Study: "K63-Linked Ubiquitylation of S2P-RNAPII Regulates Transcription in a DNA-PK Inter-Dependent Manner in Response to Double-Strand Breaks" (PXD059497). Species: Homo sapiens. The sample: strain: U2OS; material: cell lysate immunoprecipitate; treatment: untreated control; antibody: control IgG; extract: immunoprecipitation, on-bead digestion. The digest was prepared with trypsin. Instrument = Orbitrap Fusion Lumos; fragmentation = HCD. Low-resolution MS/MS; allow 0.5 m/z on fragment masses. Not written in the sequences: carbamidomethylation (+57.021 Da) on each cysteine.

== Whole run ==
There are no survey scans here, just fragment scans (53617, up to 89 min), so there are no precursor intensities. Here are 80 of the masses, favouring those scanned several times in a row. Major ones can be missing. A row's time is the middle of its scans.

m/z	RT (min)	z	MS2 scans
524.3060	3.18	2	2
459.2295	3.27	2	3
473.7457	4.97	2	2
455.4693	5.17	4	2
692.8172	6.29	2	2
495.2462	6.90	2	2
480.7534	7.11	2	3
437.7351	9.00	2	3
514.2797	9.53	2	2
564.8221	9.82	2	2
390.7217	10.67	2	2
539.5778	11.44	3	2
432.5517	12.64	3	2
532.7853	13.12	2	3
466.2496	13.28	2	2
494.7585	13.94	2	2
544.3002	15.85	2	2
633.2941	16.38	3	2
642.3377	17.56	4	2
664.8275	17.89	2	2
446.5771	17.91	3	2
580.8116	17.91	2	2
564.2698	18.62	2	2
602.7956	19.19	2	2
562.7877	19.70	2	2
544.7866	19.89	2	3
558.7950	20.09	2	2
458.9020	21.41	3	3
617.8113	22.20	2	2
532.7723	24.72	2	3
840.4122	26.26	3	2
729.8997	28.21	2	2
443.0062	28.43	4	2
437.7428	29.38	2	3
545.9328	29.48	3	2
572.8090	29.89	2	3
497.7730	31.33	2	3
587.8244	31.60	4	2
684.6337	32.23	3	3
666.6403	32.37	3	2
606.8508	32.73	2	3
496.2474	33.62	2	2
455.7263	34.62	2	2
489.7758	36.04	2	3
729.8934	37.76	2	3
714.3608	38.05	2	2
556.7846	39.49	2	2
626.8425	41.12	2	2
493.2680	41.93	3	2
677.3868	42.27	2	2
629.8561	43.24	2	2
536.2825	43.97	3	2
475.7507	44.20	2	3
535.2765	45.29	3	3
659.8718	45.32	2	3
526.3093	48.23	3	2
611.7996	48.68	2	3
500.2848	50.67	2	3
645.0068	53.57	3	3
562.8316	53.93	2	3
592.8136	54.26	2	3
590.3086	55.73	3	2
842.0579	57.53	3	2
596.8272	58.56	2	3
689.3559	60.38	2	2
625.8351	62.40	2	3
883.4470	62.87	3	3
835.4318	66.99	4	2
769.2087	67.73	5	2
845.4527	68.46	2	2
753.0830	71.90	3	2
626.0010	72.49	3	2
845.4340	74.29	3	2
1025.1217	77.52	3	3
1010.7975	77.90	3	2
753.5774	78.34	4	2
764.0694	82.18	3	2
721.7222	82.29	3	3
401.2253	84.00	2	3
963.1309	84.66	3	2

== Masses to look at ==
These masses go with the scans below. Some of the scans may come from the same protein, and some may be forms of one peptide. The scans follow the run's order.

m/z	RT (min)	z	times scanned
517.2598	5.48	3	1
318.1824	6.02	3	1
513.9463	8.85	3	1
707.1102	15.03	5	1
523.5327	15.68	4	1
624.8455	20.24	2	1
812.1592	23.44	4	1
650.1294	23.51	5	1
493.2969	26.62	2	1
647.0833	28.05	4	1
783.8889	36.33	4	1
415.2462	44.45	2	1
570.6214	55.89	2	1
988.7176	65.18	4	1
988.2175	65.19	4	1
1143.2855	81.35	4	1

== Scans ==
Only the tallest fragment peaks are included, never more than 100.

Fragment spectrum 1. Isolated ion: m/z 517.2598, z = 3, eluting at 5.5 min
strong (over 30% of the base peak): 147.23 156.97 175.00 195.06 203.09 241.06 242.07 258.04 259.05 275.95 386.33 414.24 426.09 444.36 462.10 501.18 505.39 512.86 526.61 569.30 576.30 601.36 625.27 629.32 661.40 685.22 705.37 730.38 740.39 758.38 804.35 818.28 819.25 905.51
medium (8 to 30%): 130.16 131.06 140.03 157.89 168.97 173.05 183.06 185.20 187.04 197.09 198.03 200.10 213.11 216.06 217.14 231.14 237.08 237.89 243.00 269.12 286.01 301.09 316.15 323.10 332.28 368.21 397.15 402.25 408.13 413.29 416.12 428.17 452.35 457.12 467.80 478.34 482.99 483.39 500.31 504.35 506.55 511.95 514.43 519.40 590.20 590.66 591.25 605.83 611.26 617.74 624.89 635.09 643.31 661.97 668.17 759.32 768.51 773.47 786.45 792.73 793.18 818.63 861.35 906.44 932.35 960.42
Assigned peaks:
147.23  y1 +K
462.10  y4 +GEE
590.20  y5 +K
661.40  y6 +A
625.27  y11++
301.09  b3 +RGS
414.24  b4 +L
501.18  b5 +S
629.32  b6 +Q
758.38  b7 +E
960.42  b9 +MA
643.31  y6-H2O
197.09  b2-NH3
759.32  b7 13C
Peptide call: RGSLSQEMAKGEEK (very strong, 99%)

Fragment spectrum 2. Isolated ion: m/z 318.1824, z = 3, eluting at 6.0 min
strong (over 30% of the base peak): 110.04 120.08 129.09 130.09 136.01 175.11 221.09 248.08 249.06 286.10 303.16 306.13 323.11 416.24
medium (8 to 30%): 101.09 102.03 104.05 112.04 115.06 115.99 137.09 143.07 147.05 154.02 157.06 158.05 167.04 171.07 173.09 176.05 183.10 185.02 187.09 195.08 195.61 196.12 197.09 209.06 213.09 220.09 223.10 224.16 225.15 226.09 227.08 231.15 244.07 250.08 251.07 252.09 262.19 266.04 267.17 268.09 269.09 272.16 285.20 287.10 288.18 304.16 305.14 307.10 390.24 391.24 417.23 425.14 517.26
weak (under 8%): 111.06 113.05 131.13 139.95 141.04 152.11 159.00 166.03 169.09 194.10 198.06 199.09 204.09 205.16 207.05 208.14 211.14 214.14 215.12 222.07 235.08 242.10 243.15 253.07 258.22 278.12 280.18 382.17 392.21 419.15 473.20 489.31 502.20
Assigned peaks:
175.11  y1 +R
303.16  y2 +Q
416.24  y3 +L
517.26  y4 +T
266.04  b2 +QH
323.11  b3 +G
269.09  b5++ +IT
157.06  y1-H2O
248.08  b2-H2O
249.06  b2-NH3
305.14  b3-H2O
306.13  b3-NH3
101.09  a1
110.04  immonium H
417.23  y3 13C
Peptide call: QHGITLQR (very strong, 98%)

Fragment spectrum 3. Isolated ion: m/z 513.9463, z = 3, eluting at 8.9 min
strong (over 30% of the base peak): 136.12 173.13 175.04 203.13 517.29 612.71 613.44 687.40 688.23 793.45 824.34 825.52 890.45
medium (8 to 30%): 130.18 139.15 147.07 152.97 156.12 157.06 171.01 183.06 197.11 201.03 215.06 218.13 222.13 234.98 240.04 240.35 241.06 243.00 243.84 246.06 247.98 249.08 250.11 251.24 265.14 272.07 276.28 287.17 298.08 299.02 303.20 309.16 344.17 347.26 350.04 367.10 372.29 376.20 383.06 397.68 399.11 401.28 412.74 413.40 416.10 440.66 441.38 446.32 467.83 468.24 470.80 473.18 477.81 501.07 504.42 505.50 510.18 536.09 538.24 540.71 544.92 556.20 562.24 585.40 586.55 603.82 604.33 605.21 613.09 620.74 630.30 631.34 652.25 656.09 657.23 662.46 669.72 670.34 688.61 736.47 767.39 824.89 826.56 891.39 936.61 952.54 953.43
Relative to scan 2, this peptide measures about 587.29 Da heavier. The peaks in common include scan 2's y2, y3 and y4.
Assigned peaks:
303.20  y2 +QR
416.10  y3 +L
517.29  y4 +T
630.30  y5 +I
687.40  y6 +G
824.34  y7 +H
412.74  y7++
952.54  y8 +Q
612.71  y11++ +GSK
203.13  b2 +DS
175.04  y1 or a2
631.34  y5 13C
688.23  y6 13C
Peptide call: DSLGSKQHGITLQR (very strong, 99%)

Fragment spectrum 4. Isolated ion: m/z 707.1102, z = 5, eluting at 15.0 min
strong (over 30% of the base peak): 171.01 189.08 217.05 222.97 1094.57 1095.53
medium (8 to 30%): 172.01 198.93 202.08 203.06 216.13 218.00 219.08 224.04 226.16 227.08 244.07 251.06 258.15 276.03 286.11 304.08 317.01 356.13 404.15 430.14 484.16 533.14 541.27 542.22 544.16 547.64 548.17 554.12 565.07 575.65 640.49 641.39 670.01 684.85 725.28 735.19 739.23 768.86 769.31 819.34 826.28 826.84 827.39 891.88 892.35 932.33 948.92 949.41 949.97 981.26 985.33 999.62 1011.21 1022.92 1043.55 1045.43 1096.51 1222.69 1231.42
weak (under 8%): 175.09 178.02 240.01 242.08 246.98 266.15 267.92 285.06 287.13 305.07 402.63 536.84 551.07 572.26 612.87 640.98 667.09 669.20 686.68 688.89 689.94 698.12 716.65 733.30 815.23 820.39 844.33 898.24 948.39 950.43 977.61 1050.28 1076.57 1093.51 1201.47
Assigned peaks:
404.15  y3 +KEK
541.27  y4 +H
640.49  y5 +V
1094.57  y9
1222.69  y10 +K
768.86  y13++ +SNL
891.88  y15++ +MD
948.92  y16++ +N
999.62  y17++ +T
217.05  b2 +SE
304.08  b3 +S
554.12  b5 +YS
1201.47  b10
258.15  y2-H2O
1076.57  y9-H2O
286.11  b3-H2O
189.08  a2
276.03  y2 or a3
542.22  y4 13C
1095.53  y9 13C
Peptide call: SESYSEDKCDMDSTNMDSNLKPEEVVHKEK (very strong, 99%)

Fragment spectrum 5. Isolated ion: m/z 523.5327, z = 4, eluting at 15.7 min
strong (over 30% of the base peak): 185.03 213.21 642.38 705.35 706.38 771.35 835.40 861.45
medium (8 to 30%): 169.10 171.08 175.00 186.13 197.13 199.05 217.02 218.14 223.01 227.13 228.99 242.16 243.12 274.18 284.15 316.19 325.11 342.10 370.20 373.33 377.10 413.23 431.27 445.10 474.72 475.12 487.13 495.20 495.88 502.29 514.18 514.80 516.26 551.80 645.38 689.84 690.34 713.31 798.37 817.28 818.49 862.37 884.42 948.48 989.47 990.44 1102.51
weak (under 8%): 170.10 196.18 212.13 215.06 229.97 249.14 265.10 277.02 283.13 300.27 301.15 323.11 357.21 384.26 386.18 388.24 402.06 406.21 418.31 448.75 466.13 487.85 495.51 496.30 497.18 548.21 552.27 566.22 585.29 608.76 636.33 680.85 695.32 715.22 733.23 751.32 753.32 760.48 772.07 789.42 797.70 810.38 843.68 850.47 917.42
Assigned peaks:
516.26  y4
645.38  y5 +E
323.11  y5++
760.48  y6 +D
861.45  y7 +T
431.27  y7++
689.84  y11++
798.37  y13++ +SE
301.15  b3 +DGK
497.18  b5 +PV
249.14  b5++
713.31  b7 +SE
357.21  b7++
384.26  y3-H2O
283.13  b3-H2O
566.22  b6-H2O
695.32  b7-H2O
370.20  a4
495.20  b9++ or y8++
551.80  y9++ or b10++
989.47  y8 or b9
1102.51  b10 or y9
862.37  y7 13C
Peptide call: DGKPVSEYIIKTDENVRK (very strong, 99%)

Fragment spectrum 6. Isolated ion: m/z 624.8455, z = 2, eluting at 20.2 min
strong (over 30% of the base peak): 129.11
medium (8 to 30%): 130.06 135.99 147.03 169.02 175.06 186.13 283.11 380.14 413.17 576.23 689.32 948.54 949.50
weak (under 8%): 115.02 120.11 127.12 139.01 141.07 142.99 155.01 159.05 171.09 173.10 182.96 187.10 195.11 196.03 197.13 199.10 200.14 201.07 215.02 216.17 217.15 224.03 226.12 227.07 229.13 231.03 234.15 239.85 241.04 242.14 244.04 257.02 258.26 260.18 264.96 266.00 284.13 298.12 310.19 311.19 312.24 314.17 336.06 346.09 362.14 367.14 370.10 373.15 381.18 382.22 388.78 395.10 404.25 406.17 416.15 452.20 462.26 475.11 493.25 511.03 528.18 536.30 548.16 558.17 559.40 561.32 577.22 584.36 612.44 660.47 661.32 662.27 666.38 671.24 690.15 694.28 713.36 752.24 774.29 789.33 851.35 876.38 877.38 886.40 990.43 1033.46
Assigned peaks:
147.03  y1 +K
260.18  y2 +I
373.15  y3 +I
536.30  y4 +Y
948.54  y8
173.10  b2 +DG
584.36  b6
713.36  b7 +E
876.38  b8 +Y
129.11  y1-H2O
155.01  b2-H2O
283.11  b3-H2O
380.14  b4-H2O
135.99  immonium Y
949.50  y8 13C
Peptide call: DGKPVSEYIIK (very strong, 99%)

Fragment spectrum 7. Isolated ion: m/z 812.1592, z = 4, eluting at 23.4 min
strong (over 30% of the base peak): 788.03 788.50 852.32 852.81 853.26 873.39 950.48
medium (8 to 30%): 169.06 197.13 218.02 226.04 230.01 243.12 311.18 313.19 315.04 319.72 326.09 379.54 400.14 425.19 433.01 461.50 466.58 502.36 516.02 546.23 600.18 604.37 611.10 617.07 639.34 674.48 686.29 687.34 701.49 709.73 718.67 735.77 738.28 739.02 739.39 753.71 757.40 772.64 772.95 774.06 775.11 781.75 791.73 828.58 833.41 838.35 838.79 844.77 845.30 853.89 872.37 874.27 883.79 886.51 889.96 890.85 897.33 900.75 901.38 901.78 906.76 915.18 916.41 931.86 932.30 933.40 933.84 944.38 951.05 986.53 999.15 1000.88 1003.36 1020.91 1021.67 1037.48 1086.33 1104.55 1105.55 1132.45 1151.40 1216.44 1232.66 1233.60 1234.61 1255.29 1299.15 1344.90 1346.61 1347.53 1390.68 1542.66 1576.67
Assigned peaks:
600.18  y5
845.30  y8 +SSA
932.30  y9 +S
1003.36  y10 +A
502.36  y10++
1104.55  y11 +T
1233.60  y12 +E
1346.61  y13 +L
1542.66  y15 +PV
687.34  b6
788.03  b14++
852.32  b15++ +E
950.48  b17++ +PV
326.09  b3-H2O
425.19  b4-H2O
1216.44  y23++ or y12-NH3
1234.61  y12 13C
1347.53  y13 13C
Peptide call: KSKVEDKPFEETGVEPVLETASSSAHSTQK (very strong, 99%)

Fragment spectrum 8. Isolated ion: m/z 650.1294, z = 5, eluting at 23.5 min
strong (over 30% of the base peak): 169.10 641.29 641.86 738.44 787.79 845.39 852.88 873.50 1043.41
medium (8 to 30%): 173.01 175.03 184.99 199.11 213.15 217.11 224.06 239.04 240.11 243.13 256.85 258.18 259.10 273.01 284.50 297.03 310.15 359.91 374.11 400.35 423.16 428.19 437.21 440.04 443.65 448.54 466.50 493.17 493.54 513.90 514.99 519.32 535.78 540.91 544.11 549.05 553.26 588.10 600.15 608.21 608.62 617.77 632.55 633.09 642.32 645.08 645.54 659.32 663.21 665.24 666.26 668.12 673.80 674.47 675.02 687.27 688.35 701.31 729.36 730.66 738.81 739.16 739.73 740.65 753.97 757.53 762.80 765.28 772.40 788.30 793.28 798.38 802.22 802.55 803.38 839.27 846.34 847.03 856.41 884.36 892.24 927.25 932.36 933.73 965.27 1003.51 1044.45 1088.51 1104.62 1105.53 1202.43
Assigned peaks:
600.15  y5
845.39  y8 +SSA
932.36  y9 +S
1003.51  y10 +A
1104.62  y11 +T
965.27  y19++
687.27  b6
738.44  b13++
787.79  b14++ +V
852.88  b15++ +E
846.34  y8 13C
1105.53  y11 13C
Peptide call: KSKVEDKPFEETGVEPVLETASSSAHSTQK at M+1 (very strong, 99%)

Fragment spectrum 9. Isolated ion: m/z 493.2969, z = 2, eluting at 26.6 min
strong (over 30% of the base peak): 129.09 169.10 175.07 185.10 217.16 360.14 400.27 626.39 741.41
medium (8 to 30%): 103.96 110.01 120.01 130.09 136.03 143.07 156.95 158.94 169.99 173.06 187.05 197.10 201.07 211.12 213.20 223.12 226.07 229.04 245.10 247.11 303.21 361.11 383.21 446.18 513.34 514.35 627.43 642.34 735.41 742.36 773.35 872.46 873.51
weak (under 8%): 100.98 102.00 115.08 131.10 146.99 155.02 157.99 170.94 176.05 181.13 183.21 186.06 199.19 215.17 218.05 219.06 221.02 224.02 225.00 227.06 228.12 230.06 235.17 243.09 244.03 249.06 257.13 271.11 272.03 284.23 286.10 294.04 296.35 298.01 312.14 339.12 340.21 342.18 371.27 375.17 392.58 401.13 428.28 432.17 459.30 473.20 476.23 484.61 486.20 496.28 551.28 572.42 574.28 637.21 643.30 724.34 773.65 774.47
Assigned peaks:
175.07  y1 +R
303.21  y2 +K
400.27  y3 +P
513.34  y4 +L
626.39  y5 +L
741.41  y6 +D
872.46  y7 +M
245.10  b2 +LM
360.14  b3 +D
473.20  b4 +L
383.21  y3-NH3
496.28  y4-NH3
342.18  b3-H2O
217.16  a2
103.96  immonium M
361.11  b3 13C
401.13  y3 13C
514.35  y4 13C
627.43  y5 13C
742.36  y6 13C
873.51  y7 13C
Peptide call: LMDLLPKR (very strong, 99%)

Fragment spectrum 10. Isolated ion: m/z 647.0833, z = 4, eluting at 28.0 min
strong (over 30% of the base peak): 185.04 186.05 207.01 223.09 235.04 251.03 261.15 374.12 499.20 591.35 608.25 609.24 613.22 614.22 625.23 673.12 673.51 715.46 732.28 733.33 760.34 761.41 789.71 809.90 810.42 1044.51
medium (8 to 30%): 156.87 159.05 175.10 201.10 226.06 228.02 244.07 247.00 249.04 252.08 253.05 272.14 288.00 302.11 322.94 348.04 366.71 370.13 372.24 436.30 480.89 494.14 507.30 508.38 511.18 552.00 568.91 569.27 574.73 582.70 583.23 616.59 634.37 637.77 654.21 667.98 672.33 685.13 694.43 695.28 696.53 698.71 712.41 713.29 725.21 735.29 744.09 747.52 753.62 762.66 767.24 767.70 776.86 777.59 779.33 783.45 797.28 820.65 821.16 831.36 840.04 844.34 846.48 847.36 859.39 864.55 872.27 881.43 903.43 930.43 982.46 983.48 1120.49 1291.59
Assigned peaks:
261.15  y2 +NK
374.12  y3 +L
511.18  y4 +H
608.25  y5 +P
881.43  y7 +WS
982.46  y8 +T
1291.59  y11 +ATH
499.20  b4
613.22  b5 +N
760.34  b6 +F
859.39  b7 +V
930.43  b8 +A
1044.51  b9 +N
591.35  b10++ +H
244.07  y2-NH3
831.36  a7
159.05  immonium W
614.22  b5 13C
761.41  b6 13C
983.48  y8 13C
Peptide call: QRVDNFVANHLATHTWSPHLNK (very strong, 98%)

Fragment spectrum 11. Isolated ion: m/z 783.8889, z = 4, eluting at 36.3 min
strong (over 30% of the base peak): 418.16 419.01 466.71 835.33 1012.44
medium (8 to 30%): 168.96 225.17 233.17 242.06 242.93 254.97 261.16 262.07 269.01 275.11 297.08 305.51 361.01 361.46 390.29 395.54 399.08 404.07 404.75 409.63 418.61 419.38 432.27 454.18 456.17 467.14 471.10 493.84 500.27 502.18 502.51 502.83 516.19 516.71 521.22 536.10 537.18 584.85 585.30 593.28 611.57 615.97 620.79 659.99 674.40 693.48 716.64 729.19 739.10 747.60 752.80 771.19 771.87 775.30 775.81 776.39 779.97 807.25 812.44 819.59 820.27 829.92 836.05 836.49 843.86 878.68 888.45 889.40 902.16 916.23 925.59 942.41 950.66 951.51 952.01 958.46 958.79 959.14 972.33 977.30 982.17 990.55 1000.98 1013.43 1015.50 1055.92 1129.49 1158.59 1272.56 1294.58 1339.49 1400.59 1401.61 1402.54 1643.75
Assigned peaks:
262.07  y2 +SR
521.22  y4 +MQ
1012.44  y8
1272.56  y10 +FL
1400.59  y11 +Q
902.16  y14++ +CNK
950.66  y15++ +P
1000.98  y16++ +T
593.28  b5
297.08  b5++
835.33  b7 +QN
418.16  b7++
466.71  b8++ +P
516.19  b9++ +V
399.08  b3 or y6++
1401.61  y11 13C
Peptide call: RELHGQNPVVTPCNKQFLSQFEMQSR at M+2 (very strong, 99%)

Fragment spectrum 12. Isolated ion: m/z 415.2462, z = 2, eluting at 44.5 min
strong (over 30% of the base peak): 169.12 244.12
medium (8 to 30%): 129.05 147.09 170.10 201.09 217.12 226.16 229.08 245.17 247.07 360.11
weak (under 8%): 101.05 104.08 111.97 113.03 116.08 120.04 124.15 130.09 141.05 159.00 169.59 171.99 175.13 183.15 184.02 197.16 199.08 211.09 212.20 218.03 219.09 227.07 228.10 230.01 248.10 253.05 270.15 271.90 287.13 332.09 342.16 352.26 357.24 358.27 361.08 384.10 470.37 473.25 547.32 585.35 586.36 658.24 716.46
Compared with scan 9, this peptide measures about 156.10 Da lighter. The peaks in common include scan 9's b3. Moved by the same mass: that scan's y2 to 147.09 (y1 here), y3 to 244.12 (y2 here), y4 to 357.24 (y3 here), y5 to 470.37 (y4 here), y6 to 585.35 (y5 here).
Assigned peaks:
147.09  y1 +K
244.12  y2 +P
357.24  y3 +L
470.37  y4 +L
585.35  y5 +D
360.11  b3 +LMD
129.05  y1-H2O
226.16  y2-H2O
342.16  b3-H2O
217.12  a2
104.08  immonium M
358.27  y3 13C
361.08  b3 13C
Peptide call: LMDLLPK (very strong, 99%)

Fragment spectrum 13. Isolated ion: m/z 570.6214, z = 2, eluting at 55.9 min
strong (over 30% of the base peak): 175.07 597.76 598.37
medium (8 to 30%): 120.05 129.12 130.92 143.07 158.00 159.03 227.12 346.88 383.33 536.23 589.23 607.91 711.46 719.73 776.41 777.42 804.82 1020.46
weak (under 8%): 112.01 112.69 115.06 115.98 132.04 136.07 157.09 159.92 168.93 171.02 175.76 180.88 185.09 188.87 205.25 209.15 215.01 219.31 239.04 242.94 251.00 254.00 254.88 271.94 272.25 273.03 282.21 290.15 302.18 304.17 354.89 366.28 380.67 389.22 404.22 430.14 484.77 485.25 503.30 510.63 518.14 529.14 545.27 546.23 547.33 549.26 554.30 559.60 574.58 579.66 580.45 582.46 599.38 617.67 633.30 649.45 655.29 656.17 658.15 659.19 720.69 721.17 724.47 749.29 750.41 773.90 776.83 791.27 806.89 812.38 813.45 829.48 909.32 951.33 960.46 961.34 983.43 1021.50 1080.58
Assigned peaks: none made
Peptide call: no reliable match

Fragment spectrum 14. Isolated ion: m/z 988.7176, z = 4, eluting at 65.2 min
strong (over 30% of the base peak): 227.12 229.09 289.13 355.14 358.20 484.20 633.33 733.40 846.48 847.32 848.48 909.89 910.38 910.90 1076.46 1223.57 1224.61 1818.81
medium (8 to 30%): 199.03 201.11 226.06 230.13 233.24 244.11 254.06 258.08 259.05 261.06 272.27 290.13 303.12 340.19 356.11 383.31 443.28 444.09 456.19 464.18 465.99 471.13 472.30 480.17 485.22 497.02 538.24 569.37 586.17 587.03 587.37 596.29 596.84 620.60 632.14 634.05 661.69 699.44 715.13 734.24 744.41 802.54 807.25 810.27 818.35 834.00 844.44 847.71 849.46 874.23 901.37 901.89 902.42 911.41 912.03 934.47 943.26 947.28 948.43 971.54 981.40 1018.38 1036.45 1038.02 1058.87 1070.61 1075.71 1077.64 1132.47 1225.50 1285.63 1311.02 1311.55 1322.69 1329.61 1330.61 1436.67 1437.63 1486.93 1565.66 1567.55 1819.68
Assigned peaks:
289.13  y2 +NR
633.33  y5 +TQD
848.48  y7 +SK
1076.46  y9 +EV
1223.57  y10 +F
1322.69  y11 +V
1436.67  y12 +N
1565.66  y13 +E
1818.81  y16 +PGV
909.89  y16++
1075.71  y19++ +DSE
733.40  b7
846.48  b8 +I
1329.61  b12
1437.63  b26++
744.41  y6-NH3
734.24  b7 13C
847.32  b8 13C
849.46  y7 13C
1077.64  y9 13C
1819.68  y16 13C
Peptide call: KSGDMTLIPEQEPMEIDSEPGVENVFEVSKTQDNR at M+3 (moderate, 80%); KSGDMTLIPEQEPMEIDSEPGVEN[Deamidated]VFEVSKTQDNR at M+2 (very weak, 10%)

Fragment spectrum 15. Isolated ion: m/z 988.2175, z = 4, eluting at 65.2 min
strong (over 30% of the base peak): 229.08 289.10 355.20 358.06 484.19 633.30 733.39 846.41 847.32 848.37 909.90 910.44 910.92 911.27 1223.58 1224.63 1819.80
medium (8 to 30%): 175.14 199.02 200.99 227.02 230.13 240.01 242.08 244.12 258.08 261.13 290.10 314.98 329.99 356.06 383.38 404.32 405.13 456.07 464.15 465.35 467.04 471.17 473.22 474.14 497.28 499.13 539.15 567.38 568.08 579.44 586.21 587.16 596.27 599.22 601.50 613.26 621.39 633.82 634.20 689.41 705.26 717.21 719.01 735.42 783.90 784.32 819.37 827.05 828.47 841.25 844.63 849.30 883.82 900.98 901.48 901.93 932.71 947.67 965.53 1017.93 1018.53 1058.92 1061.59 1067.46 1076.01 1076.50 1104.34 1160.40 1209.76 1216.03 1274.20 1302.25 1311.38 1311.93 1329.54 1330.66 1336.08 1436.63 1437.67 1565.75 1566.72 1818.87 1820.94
Assigned peaks:
175.14  y1 +R
289.10  y2 +N
633.30  y5 +TQD
848.37  y7 +SK
1076.50  y9 +EV
1223.58  y10 +F
1436.63  y12 +NV
719.01  y12++
1565.75  y13 +E
1818.87  y16 +PGV
910.44  y16++
1017.93  y18++ +SE
733.39  b7
846.41  b8 +I
1329.54  b12
828.47  b8-H2O
847.32  b8 13C
1566.72  y13 13C
Peptide call: KSGDMTLIPEQEPMEIDSEPGVENVFEVSKTQDNR at M+1 (moderate, 65%); KSGDMTLIPEQEPMEIDSEPGVEN[Deamidated]VFEVSKTQDNR (very weak, 30%)

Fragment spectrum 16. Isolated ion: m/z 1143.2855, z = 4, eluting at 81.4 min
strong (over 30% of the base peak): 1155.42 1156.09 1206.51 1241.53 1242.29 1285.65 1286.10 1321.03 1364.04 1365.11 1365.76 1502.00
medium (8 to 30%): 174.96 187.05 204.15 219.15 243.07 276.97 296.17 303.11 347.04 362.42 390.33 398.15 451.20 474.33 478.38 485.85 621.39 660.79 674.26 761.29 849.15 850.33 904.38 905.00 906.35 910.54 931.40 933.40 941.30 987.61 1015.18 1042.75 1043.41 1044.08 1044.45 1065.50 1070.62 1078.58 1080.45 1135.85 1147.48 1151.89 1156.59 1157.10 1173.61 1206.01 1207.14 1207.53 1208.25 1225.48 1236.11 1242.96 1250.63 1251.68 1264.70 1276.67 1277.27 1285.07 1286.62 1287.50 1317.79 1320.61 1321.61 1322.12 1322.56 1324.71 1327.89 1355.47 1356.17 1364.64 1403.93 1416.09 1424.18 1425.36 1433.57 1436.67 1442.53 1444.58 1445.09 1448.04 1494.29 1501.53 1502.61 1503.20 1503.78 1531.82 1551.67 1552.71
Assigned peaks: none made
Peptide call: none found

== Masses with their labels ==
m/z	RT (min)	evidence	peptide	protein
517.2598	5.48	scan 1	RGSLSQEMAKGEEK	BOD1L1
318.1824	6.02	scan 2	QHGITLQR	BOD1L1
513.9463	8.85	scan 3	DSLGSKQHGITLQR	BOD1L1
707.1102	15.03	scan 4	SESYSEDKCDMDSTNMDSNLKPEEVVHKEK	BOD1L1
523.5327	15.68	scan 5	DGKPVSEYIIKTDENVRK	BOD1L1
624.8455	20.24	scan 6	DGKPVSEYIIK	BOD1L1
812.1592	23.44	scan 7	KSKVEDKPFEETGVEPVLETASSSAHSTQK	BOD1L1
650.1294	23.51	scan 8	KSKVEDKPFEETGVEPVLETASSSAHSTQK at M+1	BOD1L1
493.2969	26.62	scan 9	LMDLLPKR	CPSF6
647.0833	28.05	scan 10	QRVDNFVANHLATHTWSPHLNK	BOD1L1
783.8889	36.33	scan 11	RELHGQNPVVTPCNKQFLSQFEMQSR at M+2	CPSF6
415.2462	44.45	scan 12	LMDLLPK	CPSF6 (or a close relative)
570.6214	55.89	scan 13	unlabelled	-
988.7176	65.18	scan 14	KSGDMTLIPEQEPMEIDSEPGVENVFEVSKTQDNR at M+3 (uncertain)	BOD1L1
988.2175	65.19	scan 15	KSGDMTLIPEQEPMEIDSEPGVENVFEVSKTQDNR at M+1 (uncertain)	BOD1L1
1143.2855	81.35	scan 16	unlabelled	-

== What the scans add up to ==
- Scans 1, 2, 3, 4, 5, 6, 7, 8, 10, 14 and 15: 9 peptides of Biorientation of chromosomes in cell division protein 1-like 1 (BOD1L1, Q8NFC6). These scans cover residues 89-110, 805-822, 853-866, 868-897, 957-986, 1075-1088 and 1107-1141 of its 3051 residues.
- Scans 9, 11 and 12: 3 peptides of Cleavage and polyadenylation specificity factor subunit 6 (CPSF6, Q16630). These scans cover residues 140-172 of its 551 residues. 1 of the peptides could also come from a close relative.